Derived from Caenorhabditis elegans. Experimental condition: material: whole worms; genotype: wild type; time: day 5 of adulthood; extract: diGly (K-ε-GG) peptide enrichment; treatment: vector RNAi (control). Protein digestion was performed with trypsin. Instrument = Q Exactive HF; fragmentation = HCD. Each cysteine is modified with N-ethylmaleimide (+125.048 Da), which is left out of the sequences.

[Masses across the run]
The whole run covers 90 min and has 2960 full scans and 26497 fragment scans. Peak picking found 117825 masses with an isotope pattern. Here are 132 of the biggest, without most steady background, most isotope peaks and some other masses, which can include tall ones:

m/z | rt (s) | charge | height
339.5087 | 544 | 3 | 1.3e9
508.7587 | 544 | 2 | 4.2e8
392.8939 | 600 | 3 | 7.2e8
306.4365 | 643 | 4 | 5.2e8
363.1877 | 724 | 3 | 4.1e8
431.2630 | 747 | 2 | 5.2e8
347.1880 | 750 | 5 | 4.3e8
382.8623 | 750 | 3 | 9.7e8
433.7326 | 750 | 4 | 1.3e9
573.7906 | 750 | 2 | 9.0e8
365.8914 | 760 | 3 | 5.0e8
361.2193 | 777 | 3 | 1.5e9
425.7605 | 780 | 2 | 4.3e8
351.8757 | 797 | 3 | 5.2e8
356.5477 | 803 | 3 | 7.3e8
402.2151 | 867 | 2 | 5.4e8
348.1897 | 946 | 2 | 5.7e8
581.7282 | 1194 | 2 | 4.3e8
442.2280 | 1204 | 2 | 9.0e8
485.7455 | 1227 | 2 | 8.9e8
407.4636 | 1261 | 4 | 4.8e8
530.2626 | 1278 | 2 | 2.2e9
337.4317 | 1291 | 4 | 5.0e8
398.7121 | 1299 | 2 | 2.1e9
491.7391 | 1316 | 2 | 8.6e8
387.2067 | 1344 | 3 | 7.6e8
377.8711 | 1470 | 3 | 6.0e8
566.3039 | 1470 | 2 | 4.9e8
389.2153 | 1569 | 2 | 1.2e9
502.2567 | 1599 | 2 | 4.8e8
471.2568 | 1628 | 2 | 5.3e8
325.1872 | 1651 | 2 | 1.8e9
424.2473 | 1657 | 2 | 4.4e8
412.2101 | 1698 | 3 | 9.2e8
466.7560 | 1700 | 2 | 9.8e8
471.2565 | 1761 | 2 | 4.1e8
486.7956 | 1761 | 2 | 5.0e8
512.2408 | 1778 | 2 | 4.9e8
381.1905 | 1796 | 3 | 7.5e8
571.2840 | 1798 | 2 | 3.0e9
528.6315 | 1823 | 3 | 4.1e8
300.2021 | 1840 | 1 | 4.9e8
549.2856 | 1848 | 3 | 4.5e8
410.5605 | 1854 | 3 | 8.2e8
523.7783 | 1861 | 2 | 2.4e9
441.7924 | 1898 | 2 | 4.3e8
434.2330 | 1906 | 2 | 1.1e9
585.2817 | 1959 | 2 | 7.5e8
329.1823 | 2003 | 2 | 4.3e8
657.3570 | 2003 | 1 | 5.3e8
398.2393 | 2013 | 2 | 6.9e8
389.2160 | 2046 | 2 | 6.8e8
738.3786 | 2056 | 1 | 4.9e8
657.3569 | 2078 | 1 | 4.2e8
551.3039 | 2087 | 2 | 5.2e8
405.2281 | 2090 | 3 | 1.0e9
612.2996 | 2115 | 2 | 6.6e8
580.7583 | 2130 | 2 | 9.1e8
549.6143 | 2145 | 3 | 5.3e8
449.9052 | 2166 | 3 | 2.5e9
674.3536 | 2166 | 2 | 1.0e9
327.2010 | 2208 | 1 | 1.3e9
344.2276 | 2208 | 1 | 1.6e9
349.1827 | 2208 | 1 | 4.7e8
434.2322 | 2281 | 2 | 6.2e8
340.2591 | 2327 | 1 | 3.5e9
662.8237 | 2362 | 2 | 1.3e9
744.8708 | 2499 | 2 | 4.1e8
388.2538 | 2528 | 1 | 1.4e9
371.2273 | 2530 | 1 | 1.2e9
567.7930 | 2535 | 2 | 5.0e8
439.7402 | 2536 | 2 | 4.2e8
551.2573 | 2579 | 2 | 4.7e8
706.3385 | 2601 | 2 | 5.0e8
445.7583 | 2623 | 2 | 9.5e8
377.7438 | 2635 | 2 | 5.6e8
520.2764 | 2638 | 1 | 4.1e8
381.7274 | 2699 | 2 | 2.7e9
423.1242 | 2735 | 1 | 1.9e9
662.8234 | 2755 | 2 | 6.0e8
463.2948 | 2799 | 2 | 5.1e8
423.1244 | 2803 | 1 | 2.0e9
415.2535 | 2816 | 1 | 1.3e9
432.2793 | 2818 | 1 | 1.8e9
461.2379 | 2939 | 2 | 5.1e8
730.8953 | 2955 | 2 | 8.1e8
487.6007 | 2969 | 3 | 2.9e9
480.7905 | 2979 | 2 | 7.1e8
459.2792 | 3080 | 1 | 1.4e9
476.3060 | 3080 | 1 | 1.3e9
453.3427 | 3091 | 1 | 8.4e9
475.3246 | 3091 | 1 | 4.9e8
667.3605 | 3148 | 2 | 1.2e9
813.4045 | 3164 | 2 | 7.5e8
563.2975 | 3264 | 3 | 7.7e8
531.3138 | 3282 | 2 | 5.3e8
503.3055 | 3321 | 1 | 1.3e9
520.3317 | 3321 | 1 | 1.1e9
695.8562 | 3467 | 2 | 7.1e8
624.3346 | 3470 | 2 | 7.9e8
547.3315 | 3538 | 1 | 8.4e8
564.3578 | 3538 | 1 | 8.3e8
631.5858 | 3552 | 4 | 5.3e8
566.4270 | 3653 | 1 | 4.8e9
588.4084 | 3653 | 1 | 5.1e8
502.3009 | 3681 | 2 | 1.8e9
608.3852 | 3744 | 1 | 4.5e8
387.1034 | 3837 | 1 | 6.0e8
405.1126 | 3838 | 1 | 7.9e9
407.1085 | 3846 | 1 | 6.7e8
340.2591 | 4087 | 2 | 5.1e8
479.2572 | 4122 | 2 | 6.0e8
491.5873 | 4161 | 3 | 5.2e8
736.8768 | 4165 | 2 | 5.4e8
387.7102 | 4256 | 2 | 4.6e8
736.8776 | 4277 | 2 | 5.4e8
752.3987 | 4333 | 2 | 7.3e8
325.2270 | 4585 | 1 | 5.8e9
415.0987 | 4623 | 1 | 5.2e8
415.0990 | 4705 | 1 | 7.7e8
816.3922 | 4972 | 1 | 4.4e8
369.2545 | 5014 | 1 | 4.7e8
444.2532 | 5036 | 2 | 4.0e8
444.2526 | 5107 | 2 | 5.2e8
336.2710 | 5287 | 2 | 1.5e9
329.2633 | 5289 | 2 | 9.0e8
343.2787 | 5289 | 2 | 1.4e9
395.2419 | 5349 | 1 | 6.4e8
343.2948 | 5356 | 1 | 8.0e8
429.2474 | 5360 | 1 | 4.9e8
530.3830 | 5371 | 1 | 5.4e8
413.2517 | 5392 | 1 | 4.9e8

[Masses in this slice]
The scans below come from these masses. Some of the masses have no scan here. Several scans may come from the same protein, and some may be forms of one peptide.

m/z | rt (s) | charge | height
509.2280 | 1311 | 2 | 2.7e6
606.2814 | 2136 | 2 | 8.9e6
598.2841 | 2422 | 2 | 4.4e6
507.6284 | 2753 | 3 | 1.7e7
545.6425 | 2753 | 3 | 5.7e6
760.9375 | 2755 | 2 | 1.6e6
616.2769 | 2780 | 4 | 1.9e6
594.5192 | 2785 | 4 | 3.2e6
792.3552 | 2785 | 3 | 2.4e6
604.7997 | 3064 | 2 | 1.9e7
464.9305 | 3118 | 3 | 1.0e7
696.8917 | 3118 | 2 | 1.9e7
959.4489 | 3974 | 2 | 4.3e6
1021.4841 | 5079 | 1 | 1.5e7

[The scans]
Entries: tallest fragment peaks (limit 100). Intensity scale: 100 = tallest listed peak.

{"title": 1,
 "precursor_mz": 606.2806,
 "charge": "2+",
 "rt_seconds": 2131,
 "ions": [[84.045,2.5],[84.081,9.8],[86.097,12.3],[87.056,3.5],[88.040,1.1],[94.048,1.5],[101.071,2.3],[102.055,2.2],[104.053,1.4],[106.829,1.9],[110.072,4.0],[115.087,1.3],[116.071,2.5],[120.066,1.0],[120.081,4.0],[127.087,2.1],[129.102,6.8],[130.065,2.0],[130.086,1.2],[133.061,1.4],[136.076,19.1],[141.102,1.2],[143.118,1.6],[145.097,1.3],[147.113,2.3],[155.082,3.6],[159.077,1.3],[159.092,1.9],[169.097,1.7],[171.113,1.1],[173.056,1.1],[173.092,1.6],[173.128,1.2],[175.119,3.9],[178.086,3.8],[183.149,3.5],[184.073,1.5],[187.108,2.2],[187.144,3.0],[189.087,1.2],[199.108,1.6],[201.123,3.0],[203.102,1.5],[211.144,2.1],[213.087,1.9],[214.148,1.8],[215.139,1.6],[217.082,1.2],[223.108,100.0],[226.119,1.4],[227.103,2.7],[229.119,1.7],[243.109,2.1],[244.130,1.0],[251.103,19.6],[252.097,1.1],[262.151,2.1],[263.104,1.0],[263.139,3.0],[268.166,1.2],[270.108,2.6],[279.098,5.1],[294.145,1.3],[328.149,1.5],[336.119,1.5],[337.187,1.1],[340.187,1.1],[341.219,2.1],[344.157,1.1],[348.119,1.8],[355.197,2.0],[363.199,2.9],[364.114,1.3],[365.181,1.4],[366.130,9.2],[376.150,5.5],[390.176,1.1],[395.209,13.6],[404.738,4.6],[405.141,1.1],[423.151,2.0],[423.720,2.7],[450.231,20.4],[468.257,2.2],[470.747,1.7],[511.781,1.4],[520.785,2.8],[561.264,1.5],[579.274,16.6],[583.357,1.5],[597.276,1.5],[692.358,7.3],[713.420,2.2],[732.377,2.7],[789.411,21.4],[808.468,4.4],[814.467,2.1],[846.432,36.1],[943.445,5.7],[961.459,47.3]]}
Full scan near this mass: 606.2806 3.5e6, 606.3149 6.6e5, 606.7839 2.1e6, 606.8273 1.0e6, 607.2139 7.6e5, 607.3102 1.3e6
Likeliest peptide: SYDGPLESTSR (almost certain, 99%)
Fragment assignments:
84.045,Imm-E-H2O
86.097,Imm-L/I
88.040,Imm-D
102.055,Imm-E
127.087,GP-CO internal
136.076,Imm-Y
155.082,GP internal
173.056,DG internal
175.119,y1
183.149,PL-CO internal
189.087,ST internal
211.144,PL internal
217.082,ES internal
223.108,a2
251.103,b2
262.151,y2
268.166,GPL internal
270.108,DGP internal
279.098,YD internal
336.119,YDG internal
340.187,PLE internal
348.119,b3-H2O
363.199,y3
366.130,b3
395.209,y7++
405.141,b4-H2O
423.151,b4
423.720,y8++
450.231,y4
561.264,y5-H2O
579.274,y5
597.276,prec-H2O++
692.358,y6
789.411,y7
846.432,y8
943.445,y9-H2O
961.459,y9

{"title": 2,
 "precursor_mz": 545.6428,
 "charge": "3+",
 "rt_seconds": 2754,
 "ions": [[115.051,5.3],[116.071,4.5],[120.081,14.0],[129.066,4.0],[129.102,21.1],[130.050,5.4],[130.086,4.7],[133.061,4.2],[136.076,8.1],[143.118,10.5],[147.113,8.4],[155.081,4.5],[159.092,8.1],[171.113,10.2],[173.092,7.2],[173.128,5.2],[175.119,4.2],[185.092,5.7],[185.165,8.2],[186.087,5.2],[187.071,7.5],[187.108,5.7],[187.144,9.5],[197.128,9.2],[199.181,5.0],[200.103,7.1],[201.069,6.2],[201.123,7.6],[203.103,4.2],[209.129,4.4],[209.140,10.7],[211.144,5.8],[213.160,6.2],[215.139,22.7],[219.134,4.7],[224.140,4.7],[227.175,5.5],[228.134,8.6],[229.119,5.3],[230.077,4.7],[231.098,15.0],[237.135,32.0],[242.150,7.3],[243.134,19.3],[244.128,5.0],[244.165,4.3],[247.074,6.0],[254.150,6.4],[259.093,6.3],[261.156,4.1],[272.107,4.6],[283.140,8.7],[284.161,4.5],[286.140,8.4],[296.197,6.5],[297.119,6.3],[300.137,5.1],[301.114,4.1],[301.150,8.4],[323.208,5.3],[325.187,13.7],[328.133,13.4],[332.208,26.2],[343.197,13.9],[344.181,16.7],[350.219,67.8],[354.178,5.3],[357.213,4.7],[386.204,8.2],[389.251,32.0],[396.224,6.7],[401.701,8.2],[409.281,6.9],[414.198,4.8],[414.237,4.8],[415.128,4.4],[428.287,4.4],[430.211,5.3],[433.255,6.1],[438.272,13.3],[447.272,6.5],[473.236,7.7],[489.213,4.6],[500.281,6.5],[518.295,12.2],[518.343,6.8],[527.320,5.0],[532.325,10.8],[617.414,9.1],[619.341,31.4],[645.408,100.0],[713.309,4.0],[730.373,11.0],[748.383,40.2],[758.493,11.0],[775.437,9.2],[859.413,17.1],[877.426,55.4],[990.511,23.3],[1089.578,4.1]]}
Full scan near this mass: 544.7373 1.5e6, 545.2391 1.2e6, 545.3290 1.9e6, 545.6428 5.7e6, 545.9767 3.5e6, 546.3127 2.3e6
Likeliest peptide: HVIPVVIEETEK(+114.04)K (almost certain, 98%)
Fragment assignments:
129.102,y1-H2O
130.086,y1-NH3
147.113,y1
185.165,VI-CO internal
197.128,PV internal
203.103,ET-CO internal
209.140,a2
211.144,IP internal
213.160,VI internal
215.139,IE-CO internal
224.140,b4++
231.098,ET internal
237.135,b2
243.134,IE internal
259.093,EE internal
296.197,PVV internal
323.208,b6++
332.208,b3-H2O
350.219,b3
389.251,y2
409.281,VIPV internal
430.211,y6-H2O++
447.272,b4
473.236,TEK(+114.04) internal
500.281,y3-H2O
518.295,y3
617.414,a6
619.341,y4
645.408,b6
730.373,y5-H2O
748.383,y5
758.493,b7
859.413,y6-H2O
877.426,y6
990.511,y7
1089.578,y8

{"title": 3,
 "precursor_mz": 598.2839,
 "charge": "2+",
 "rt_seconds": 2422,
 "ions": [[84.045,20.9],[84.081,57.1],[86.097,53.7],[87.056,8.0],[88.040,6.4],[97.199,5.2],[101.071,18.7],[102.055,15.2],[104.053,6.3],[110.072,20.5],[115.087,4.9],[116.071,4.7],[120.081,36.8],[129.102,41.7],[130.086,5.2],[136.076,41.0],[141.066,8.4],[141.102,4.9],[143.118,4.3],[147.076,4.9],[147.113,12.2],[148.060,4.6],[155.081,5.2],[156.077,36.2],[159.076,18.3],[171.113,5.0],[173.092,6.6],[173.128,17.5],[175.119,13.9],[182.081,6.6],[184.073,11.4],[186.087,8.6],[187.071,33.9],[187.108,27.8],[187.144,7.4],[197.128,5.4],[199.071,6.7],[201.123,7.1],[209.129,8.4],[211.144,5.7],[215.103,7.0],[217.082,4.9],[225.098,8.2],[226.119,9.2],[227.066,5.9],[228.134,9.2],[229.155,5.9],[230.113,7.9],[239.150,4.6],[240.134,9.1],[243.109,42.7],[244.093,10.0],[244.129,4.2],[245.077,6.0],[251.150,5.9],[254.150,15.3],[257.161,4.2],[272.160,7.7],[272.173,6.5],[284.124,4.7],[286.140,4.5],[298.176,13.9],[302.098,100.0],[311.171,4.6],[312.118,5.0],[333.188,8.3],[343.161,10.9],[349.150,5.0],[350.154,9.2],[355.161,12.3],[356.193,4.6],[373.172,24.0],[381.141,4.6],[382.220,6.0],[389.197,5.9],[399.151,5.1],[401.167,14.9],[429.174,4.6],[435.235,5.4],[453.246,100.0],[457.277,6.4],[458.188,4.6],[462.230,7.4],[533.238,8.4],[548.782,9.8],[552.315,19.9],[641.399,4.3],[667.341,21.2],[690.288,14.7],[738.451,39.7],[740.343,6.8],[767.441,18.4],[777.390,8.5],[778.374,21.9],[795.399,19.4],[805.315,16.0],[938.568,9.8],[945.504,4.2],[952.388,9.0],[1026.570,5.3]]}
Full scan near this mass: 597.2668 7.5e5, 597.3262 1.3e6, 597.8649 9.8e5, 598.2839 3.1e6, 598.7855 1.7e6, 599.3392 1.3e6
Likeliest peptide: ADDVQDVPLSH (almost certain, 99%)
Fragment assignments:
84.045,Imm-Q-NH3
86.097,Imm-L/I
88.040,Imm-D
101.071,Imm-Q
110.072,Imm-H
156.077,y1
159.076,a2
187.071,b2
225.098,y2-H2O
243.109,y2
298.176,PLS internal
302.098,b3
343.161,DVQ internal
356.193,y3
373.172,a4
389.197,y7-H2O++
401.167,b4
435.235,y4-H2O
453.246,y4
458.188,DDVQ internal
552.315,y5
667.341,y6
777.390,y7-H2O
778.374,y7-NH3
795.399,y7

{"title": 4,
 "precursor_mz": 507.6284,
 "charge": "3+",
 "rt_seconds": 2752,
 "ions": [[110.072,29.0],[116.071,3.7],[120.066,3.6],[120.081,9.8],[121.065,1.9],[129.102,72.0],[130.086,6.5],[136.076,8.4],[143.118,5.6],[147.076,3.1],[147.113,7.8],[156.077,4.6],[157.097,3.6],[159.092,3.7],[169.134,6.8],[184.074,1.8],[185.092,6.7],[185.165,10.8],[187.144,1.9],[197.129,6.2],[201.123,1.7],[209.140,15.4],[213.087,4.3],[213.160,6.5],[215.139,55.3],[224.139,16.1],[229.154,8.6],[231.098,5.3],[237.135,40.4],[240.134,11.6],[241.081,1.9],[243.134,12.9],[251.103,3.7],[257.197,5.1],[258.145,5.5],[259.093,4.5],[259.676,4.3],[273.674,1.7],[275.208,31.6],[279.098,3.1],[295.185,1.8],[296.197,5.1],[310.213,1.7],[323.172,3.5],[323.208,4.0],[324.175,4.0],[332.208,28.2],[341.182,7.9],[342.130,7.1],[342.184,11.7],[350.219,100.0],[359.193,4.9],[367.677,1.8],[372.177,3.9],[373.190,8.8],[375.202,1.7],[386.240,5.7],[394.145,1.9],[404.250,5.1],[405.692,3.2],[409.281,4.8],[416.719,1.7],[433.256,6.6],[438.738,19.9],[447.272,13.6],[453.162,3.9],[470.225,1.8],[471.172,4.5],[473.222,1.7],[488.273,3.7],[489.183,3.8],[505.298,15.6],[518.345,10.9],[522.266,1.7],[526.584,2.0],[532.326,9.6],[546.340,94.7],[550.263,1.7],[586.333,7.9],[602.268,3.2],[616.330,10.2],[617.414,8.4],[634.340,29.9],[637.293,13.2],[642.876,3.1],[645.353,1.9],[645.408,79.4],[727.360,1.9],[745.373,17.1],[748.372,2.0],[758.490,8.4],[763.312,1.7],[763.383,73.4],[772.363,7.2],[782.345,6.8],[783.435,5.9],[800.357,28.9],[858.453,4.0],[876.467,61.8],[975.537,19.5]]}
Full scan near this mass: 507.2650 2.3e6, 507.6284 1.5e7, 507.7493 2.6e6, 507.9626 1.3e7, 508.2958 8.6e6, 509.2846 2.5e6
Relative to scan 2, this peptide measures about 114.04 Da lighter. The peaks in common include scan 2's b2, b3, b4, b4++, b6, b6++, b7 and y1. Shifted by that mass: that scan's y2 to 275.208, y3 to 404.250, y4 to 505.298, y5 to 634.340, y6 to 763.383.
Likeliest peptide: HVIPVVIEETEKK (almost certain, 99%)
Fragment assignments:
110.072,Imm-H
129.102,y1-H2O
130.086,y1-NH3
147.113,y1
169.134,PV-CO internal
185.165,VI-CO internal
197.129,PV internal
209.140,a2
213.087,ET-H2O internal
213.160,VI internal
215.139,IE-CO internal
224.139,b4++
231.098,ET internal
237.135,b2
240.134,EK-H2O internal
241.081,EE-H2O internal
243.134,IE internal
257.197,y2-H2O
258.145,EK internal
259.093,EE internal
273.674,b5++
275.208,y2
296.197,PVV internal
310.213,VIP internal
323.208,b6++
332.208,b3-H2O
341.182,TEK-H2O internal
350.219,b3
359.193,TEK internal
372.177,IEE internal
373.190,y6-H2O++
386.240,y3-H2O
404.250,y3
409.281,VIPV internal
438.738,y7++
447.272,b4
473.222,IEET internal
488.273,y8++
489.183,EETE internal
505.298,y4
518.345,a5
546.340,b5
586.333,y10++
616.330,y5-H2O
617.414,a6
634.340,y5
642.876,y11++
645.408,b6
745.373,y6-H2O
758.490,b7
763.383,y6
858.453,y7-H2O
876.467,y7
975.537,y8

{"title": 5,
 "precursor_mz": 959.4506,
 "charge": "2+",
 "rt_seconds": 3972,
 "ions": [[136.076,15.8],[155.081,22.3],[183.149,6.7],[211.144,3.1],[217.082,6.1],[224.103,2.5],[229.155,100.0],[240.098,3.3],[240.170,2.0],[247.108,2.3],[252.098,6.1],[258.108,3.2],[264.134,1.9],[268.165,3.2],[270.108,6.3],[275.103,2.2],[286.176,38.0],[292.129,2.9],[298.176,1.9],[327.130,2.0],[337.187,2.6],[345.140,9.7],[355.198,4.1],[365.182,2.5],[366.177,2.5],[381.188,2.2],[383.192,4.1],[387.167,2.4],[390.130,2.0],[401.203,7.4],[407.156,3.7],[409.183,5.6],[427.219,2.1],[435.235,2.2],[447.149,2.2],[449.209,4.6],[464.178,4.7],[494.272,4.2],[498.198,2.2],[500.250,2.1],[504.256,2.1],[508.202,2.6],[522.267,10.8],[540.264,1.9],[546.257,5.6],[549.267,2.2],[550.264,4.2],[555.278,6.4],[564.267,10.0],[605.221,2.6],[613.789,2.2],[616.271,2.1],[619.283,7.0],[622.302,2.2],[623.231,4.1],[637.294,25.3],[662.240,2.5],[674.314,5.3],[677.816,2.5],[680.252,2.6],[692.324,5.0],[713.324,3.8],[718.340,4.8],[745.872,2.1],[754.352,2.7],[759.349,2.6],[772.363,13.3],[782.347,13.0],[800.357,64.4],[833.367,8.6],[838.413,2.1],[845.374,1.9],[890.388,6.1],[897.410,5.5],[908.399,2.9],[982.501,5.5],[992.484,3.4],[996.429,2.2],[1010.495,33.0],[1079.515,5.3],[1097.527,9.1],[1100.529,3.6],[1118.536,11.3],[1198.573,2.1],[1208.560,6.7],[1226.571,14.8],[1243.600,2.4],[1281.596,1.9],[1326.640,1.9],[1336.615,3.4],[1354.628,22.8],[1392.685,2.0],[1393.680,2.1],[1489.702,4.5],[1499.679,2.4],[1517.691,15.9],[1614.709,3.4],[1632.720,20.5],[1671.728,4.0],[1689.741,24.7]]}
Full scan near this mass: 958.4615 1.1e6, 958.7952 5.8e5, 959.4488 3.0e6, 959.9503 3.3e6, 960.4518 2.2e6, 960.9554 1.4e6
Likeliest peptide: SPSHLDYPISEQYDGPL (almost certain, 99%)
Fragment assignments:
136.076,Imm-Y
155.081,GP internal
211.144,y2-H2O
217.082,SE internal
229.155,y2
240.098,EQ-H2O internal
258.108,EQ internal
264.134,QY-CO internal
268.165,y3-H2O
270.108,DGP internal
286.176,y3
292.129,QY internal
298.176,PIS internal
327.130,SEQ-H2O internal
345.140,SEQ internal
366.177,HLD internal
381.188,a4
383.192,y4-H2O
401.203,y4
407.156,QYD internal
409.183,b4
427.219,PISE internal
435.235,PSHL internal
449.209,b8++
464.178,QYDG internal
494.272,a5
504.256,b5-H2O
508.202,SEQY internal
522.267,b5
540.264,b10-H2O++
546.257,y5-H2O
549.267,b10++
550.264,PSHLD internal
555.278,PISEQ internal
564.267,y5
613.789,b11++
619.283,b6-H2O
637.294,b6
674.314,y6-H2O
677.816,b12++
692.324,y6
713.324,PSHLDY internal
718.340,PISEQY internal
759.349,b13++
772.363,a7
782.347,b7-H2O
800.357,b7
845.374,b15++
890.388,y8-H2O
897.410,b8
908.399,y8
982.501,a9
992.484,b9-H2O
1010.495,b9
1079.515,b10-H2O
1097.527,b10
1100.529,y10-H2O
1118.536,y10
1198.573,a11
1208.560,b11-H2O
1226.571,b11
1281.596,y11
1326.640,a12
1336.615,b12-H2O
1354.628,b12
1489.702,a13
1499.679,b13-H2O
1517.691,b13
1614.709,b14-H2O
1632.720,b14
1671.728,b15-H2O
1689.741,b15

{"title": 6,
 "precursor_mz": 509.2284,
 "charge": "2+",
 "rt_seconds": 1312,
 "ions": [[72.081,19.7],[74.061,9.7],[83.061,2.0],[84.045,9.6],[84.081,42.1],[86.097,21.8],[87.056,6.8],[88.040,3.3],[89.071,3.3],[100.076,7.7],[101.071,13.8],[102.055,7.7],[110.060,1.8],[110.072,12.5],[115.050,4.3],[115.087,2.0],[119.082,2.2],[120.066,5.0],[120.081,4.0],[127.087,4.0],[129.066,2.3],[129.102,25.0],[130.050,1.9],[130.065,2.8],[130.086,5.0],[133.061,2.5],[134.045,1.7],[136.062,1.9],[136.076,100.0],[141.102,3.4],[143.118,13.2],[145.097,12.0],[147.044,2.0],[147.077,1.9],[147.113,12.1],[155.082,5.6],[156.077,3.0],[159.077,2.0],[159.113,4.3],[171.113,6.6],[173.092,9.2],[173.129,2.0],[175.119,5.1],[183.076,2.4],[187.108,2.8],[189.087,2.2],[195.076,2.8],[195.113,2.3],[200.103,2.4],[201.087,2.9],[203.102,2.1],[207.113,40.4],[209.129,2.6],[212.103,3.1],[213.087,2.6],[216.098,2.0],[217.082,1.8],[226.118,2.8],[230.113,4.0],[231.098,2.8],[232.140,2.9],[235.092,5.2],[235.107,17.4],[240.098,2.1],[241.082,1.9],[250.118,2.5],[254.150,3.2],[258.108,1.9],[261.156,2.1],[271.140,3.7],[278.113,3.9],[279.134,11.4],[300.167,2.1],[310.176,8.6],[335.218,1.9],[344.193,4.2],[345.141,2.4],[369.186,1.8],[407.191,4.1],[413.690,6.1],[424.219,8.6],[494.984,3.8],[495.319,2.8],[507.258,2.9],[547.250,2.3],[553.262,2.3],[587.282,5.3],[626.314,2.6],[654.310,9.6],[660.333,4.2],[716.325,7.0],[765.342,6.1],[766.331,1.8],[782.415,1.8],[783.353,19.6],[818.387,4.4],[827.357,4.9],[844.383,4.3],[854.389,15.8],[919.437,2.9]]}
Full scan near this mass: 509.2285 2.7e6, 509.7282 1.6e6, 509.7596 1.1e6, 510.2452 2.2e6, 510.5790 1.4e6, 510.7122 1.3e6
Likeliest peptide: YAETENYK (almost certain, 99%)
Fragment assignments:
74.061,Imm-T
84.045,Imm-E-H2O
84.081,Imm-K-NH3
87.056,Imm-N
102.055,Imm-E
129.102,y1-H2O
130.086,y1-NH3
136.076,Imm-Y
147.113,y1
207.113,a2
235.107,b2
310.176,y2
345.141,TEN internal
407.191,y3-NH3
424.219,y3
553.262,y4
654.310,y5
765.342,y6-H2O
766.331,y6-NH3
783.353,y6
854.389,y7

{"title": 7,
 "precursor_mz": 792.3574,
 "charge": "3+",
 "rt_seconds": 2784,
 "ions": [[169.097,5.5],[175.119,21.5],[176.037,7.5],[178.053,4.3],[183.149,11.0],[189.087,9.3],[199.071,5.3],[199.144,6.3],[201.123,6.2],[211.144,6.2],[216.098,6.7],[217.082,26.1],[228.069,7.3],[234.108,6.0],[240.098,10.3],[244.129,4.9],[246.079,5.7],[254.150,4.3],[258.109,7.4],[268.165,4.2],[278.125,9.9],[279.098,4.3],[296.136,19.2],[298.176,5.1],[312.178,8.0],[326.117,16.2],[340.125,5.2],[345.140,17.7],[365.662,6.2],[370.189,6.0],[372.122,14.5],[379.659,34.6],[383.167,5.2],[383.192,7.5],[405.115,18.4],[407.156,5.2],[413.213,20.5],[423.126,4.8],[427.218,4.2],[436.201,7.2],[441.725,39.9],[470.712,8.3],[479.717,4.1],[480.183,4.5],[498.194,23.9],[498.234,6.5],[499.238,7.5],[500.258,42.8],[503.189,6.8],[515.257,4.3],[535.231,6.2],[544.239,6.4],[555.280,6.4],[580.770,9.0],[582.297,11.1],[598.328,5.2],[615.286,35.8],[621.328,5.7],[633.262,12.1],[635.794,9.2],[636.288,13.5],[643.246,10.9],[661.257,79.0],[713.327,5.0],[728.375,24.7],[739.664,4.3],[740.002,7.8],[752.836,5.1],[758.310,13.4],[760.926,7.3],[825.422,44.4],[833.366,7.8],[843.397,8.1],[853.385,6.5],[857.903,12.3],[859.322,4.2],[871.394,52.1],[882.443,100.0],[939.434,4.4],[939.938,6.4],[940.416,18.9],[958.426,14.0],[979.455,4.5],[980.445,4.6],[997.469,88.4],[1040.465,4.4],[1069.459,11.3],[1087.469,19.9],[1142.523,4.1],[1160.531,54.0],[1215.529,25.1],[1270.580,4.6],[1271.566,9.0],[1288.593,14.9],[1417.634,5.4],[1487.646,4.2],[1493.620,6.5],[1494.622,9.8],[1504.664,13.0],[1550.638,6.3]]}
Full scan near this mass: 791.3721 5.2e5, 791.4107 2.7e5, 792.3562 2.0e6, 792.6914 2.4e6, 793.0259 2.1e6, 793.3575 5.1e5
Likeliest peptide: SAHSDYPISEQYDGPLDSTHR (almost certain, 99%)
Fragment assignments:
175.119,y1
183.149,PI-CO internal
189.087,ST internal
199.071,SE-H2O internal
201.123,IS internal
211.144,PI internal
217.082,SE internal
240.098,EQ-H2O internal
258.109,EQ internal
268.165,GPL internal
278.125,b3-H2O
279.098,DY internal
296.136,b3
298.176,PIS internal
312.178,y2
340.125,HSD internal
345.140,SEQ internal
379.659,b7++
383.167,b4
383.192,DGPL internal
407.156,QYD internal
413.213,y7++
427.218,PISE internal
436.201,b8++
441.725,y8++
470.712,b9-H2O++
479.717,b9++
480.183,b5-H2O
498.194,b5
499.238,y9++
500.258,y4
503.189,HSDY internal
535.231,b10-H2O++
544.239,b10++
555.280,PISEQ internal
580.770,y10++
615.286,y5
633.262,a6
635.794,y11-H2O++
636.288,y11-NH3++
643.246,b6-H2O
661.257,b6
728.375,y6
739.664,y19+++
740.002,y19+++ isotope
752.836,y13++
758.310,b7
825.422,y7
843.397,a8
853.385,b8-H2O
857.903,y15++
871.394,b8
882.443,y8
939.434,y16++
939.938,y16++ isotope
940.416,b9-H2O
958.426,b9
979.455,y9-H2O
980.445,y9-NH3
997.469,y9
1040.465,y18++
1069.459,b10-H2O
1087.469,b10
1142.523,y10-H2O
1160.531,y10
1215.529,b11
1270.580,y11-H2O
1271.566,y11-NH3
1288.593,y11
1417.634,y12
1487.646,y13-NH3
1493.620,b13
1494.622,b13 isotope
1504.664,y13
1550.638,b14

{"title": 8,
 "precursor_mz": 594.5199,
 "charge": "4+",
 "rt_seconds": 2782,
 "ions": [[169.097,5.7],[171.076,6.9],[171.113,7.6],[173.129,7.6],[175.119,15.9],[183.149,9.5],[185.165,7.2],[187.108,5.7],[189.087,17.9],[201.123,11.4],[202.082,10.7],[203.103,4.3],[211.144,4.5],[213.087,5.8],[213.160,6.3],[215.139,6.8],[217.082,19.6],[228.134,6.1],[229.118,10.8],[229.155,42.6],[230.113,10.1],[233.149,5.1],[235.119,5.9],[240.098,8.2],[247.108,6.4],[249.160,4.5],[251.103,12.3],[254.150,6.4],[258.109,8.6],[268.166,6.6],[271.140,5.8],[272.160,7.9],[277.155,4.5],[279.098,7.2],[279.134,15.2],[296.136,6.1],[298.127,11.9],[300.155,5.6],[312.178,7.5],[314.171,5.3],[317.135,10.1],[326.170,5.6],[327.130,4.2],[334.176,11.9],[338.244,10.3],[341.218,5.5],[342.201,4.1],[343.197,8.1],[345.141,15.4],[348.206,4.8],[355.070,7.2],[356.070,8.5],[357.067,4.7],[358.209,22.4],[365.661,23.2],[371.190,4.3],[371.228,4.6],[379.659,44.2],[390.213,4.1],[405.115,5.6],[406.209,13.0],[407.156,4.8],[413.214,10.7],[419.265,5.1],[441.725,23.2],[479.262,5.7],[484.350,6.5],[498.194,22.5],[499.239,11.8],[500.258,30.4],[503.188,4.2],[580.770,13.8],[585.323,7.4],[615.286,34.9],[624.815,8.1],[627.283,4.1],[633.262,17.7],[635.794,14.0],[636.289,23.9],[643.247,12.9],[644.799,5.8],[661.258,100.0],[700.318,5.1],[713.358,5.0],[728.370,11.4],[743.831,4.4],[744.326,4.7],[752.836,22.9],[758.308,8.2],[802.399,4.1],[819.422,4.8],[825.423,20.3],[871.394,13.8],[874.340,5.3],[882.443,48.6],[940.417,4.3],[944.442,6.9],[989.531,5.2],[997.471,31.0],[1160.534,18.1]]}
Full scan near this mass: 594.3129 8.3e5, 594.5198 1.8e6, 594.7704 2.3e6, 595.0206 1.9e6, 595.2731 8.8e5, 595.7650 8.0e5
Same neutral mass as scan 7, in a different charge state and at about the same time. Shared peaks include scan 7's y7++, y8, y8++, y9, y9++, y10, y10++ and y13++.
Likeliest peptide: SAHSDYPISEQYDGPLDSTHR (almost certain, 99%)
Fragment assignments:
171.076,ST-H2O internal
173.129,IS-CO internal
175.119,y1
183.149,PI-CO internal
189.087,ST internal
201.123,IS internal
211.144,PI internal
217.082,SE internal
229.118,LD internal
230.113,EQ-CO internal
240.098,EQ-H2O internal
251.103,DY-CO internal
258.109,EQ internal
268.166,GPL internal
279.098,DY internal
296.136,b3
312.178,y2
326.170,PLD internal
327.130,SEQ-H2O internal
345.141,SEQ internal
379.659,b7++
407.156,QYD internal
413.214,y7++
441.725,y8++
498.194,b5
499.239,y9++
500.258,y4
503.188,HSDY internal
580.770,y10++
615.286,y5
633.262,a6
635.794,y11-H2O++
636.289,y11-NH3++
643.247,b6-H2O
644.799,y11++
661.258,b6
700.318,y12-H2O++
728.370,y6
743.831,y13-H2O++
744.326,y13-NH3++
752.836,y13++
758.308,b7
825.423,y7
871.394,b8
882.443,y8
940.417,b9-H2O
997.471,y9
1160.534,y10

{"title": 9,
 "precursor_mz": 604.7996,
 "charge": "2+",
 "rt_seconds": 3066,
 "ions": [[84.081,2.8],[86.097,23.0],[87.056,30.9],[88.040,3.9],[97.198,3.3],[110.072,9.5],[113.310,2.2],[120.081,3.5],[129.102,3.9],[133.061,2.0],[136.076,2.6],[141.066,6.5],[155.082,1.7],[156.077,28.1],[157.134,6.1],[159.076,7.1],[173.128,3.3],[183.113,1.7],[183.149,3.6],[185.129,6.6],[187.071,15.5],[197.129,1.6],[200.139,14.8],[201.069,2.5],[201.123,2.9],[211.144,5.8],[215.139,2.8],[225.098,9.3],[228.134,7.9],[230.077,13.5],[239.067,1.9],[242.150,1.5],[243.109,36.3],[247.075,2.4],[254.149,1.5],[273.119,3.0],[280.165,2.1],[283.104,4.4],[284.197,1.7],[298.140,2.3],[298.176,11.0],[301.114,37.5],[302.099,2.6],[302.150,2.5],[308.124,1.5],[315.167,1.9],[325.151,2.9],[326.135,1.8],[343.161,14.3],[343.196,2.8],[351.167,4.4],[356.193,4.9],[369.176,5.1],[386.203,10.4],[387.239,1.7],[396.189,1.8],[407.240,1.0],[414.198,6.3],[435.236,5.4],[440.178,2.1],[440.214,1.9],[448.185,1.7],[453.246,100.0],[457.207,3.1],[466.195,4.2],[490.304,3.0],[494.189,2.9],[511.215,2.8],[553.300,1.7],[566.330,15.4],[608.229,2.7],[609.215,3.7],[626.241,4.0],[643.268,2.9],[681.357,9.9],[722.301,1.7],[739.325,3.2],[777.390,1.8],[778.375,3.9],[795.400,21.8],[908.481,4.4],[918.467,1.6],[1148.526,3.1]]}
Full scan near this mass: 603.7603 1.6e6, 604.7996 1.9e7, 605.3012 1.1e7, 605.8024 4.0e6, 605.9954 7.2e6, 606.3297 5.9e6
Likeliest peptide: ADNLNDIPLSH (almost certain, 99%)
Fragment assignments:
86.097,Imm-L/I
87.056,Imm-N
88.040,Imm-D
110.072,Imm-H
156.077,y1
159.076,a2
173.128,LS-CO internal
183.113,LS-H2O internal
183.149,IP-CO internal
187.071,b2
200.139,NL-CO internal
201.123,LS internal
211.144,IP internal
225.098,y2-H2O
228.134,NL internal
230.077,DN internal
243.109,y2
273.119,a3
280.165,PLS-H2O internal
283.104,b3-H2O
298.176,PLS internal
301.114,b3
343.161,DNL internal
356.193,y3
386.203,a4
396.189,b4-H2O
414.198,b4
435.236,y4-H2O
440.214,NDIP internal
453.246,y4
457.207,DNLN internal
511.215,b5-NH3
566.330,y5
626.241,b6-NH3
643.268,b6
681.357,y6
739.325,b7-NH3
777.390,y7-H2O
778.375,y7-NH3
795.400,y7
908.481,y8

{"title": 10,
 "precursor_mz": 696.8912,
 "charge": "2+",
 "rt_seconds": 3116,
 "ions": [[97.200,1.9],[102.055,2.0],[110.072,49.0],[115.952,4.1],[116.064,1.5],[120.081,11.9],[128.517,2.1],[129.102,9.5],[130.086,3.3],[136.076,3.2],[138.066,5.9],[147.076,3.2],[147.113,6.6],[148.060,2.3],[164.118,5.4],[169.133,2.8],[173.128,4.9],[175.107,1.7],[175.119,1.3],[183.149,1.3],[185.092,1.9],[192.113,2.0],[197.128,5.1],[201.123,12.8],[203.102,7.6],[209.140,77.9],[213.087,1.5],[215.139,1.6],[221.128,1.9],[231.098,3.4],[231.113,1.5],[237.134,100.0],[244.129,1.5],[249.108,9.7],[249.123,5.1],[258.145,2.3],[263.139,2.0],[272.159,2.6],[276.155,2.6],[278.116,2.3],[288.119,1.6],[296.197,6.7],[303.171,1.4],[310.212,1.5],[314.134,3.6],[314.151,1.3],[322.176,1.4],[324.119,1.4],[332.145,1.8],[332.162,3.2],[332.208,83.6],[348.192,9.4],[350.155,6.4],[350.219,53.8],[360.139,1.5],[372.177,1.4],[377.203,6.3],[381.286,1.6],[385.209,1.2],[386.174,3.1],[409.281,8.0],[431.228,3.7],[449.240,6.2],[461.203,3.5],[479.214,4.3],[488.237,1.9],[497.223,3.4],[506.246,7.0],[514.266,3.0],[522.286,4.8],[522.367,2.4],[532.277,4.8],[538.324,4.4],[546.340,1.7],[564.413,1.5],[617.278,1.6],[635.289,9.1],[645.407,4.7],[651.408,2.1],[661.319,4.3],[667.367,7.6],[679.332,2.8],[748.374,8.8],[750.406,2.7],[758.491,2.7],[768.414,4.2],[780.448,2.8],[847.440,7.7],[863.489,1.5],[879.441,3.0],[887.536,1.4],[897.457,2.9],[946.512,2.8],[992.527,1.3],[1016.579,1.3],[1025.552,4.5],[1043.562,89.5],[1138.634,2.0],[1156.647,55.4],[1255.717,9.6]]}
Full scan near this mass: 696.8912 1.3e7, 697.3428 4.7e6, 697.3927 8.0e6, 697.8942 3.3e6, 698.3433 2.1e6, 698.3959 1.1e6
Against scan 4, the neutral mass is about 128.10 Da lighter. Shared peaks include that scan's b2, b3, b5, b6, b7 and y1. Moved by the same mass: that scan's y3 to 276.155 (y2 here), y4 to 377.203 (y3 here), y5 to 506.246 (y4 here), y6 to 635.289 (y5 here), y7 to 748.374 (y6 here).
Likeliest peptide: HVIPVVIEETEK (almost certain, 99%)
Fragment assignments:
102.055,Imm-E
110.072,Imm-H
129.102,y1-H2O
130.086,y1-NH3
147.113,y1
169.133,PV-CO internal
197.128,PV internal
203.102,ET-CO internal
209.140,a2
213.087,ET-H2O internal
231.098,ET internal
237.134,b2
258.145,y2-H2O
276.155,y2
296.197,PVV internal
310.212,VIP internal
332.208,b3-H2O
350.219,b3
360.139,EET internal
372.177,IEE internal
377.203,y3
409.281,VIPV internal
488.237,y4-H2O
506.246,y4
522.286,y9++
538.324,PVVIE internal
546.340,b5
617.278,y5-H2O
635.289,y5
645.407,b6
667.367,PVVIEE internal
748.374,y6
758.491,b7
847.440,y7
887.536,b8
946.512,y8
1016.579,b9
1025.552,y9-H2O
1043.562,y9
1138.634,y10-H2O
1156.647,y10
1255.717,y11

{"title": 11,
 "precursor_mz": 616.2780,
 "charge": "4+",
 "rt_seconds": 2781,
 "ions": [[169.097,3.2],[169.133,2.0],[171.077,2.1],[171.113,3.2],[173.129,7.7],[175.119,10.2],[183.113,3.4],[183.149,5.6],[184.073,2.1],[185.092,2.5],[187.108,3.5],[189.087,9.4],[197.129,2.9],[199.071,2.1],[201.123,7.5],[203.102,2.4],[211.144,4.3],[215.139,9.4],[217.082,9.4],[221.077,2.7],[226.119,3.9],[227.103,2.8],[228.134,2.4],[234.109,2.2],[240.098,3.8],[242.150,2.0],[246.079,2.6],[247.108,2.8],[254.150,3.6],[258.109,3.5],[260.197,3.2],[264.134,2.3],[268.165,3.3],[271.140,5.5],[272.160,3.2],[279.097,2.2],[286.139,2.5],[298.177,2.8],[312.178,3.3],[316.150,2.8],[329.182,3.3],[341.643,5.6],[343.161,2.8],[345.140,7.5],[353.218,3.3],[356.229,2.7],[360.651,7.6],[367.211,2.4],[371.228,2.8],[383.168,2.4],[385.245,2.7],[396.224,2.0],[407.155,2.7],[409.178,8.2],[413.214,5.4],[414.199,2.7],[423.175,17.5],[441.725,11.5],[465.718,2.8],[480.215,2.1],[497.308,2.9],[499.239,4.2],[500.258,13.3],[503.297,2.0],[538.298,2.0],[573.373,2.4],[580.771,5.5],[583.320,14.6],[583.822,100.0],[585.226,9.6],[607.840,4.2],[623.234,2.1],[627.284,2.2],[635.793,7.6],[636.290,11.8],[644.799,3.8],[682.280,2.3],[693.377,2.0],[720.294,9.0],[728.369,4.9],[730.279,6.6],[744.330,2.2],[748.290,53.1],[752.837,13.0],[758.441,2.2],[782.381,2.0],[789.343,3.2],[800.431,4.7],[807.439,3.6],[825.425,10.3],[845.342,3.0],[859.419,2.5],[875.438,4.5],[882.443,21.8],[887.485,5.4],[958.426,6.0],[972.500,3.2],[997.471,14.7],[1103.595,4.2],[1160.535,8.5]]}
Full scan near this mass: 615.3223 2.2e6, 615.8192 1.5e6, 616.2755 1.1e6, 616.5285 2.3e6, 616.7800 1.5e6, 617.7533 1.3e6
Relative to scan 8, the neutral mass is about 87.03 Da heavier. The peaks in common include that scan's y8, y8++, y9, y9++, y10, y10++, y11++ and y13++. Moved by the same mass, divided by the ion's charge: that scan's b3 to 383.168 (b4 here), b5 to 585.226 (b6 here), b6 to 748.290 (b7 here), b7 to 845.342 (b8 here), b7++ to 423.175 (b8++ here).
Likeliest peptide: SSAHSDYPISEQYDGPLDSTHR (almost certain, 99%)
Fragment assignments:
175.119,y1
268.165,GPL internal
298.177,PIS internal
312.178,y2
316.150,LDS internal
345.140,SEQ internal
383.168,b4
407.155,QYD internal
413.214,y7++
423.175,b8++
441.725,y8++
499.239,y9++
500.258,y4
580.771,y10++
585.226,b6
635.793,y11-H2O++
636.290,y11-NH3++
644.799,y11++
720.294,a7
728.369,y6
730.279,b7-H2O
744.330,y13-NH3++
748.290,b7
752.837,y13++
825.425,y7
845.342,b8
882.443,y8
958.426,b9
997.471,y9
1160.535,y10

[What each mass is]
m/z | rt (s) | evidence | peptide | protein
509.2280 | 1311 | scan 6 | YAETENYK | hrpr-1
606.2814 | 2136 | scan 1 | SYDGPLESTSR | 63 kDa sperm flagellar membrane protein (G5EBP5)
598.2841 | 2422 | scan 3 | ADDVQDVPLSH | 63 kDa sperm flagellar membrane protein (G5EBP5)
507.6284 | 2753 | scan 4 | HVIPVVIEETEKK | 63 kDa sperm flagellar membrane protein (G5EBP5)
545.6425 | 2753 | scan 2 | HVIPVVIEETEK(+114.04)K | 63 kDa sperm flagellar membrane protein (G5EBP5)
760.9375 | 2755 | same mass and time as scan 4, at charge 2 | HVIPVVIEETEKK | 63 kDa sperm flagellar membrane protein (G5EBP5)
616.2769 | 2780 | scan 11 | SSAHSDYPISEQYDGPLDSTHR | 63 kDa sperm flagellar membrane protein (G5EBP5)
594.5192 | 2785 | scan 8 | SAHSDYPISEQYDGPLDSTHR | 63 kDa sperm flagellar membrane protein (G5EBP5)
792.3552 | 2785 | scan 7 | SAHSDYPISEQYDGPLDSTHR | 63 kDa sperm flagellar membrane protein (G5EBP5)
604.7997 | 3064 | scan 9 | ADNLNDIPLSH | 63 kDa sperm flagellar membrane protein (G5EBP5)
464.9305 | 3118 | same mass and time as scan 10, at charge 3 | HVIPVVIEETEK | 63 kDa sperm flagellar membrane protein (G5EBP5)
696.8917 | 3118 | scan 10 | HVIPVVIEETEK | 63 kDa sperm flagellar membrane protein (G5EBP5)
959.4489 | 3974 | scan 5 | SPSHLDYPISEQYDGPL | 63 kDa sperm flagellar membrane protein (G5EBP5)
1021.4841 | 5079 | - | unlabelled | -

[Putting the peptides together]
- Scans 1, 2, 3, 4, 5, 7, 8, 9, 10 and 11: 8 peptides of 63 kDa sperm flagellar membrane protein (CELE_ZC247.1, G5EBP5). These scans cover residues 439-451, 478-488, 2094-2104, 2149-2170, 2303-2319 and 2479-2489 of its 4389 residues.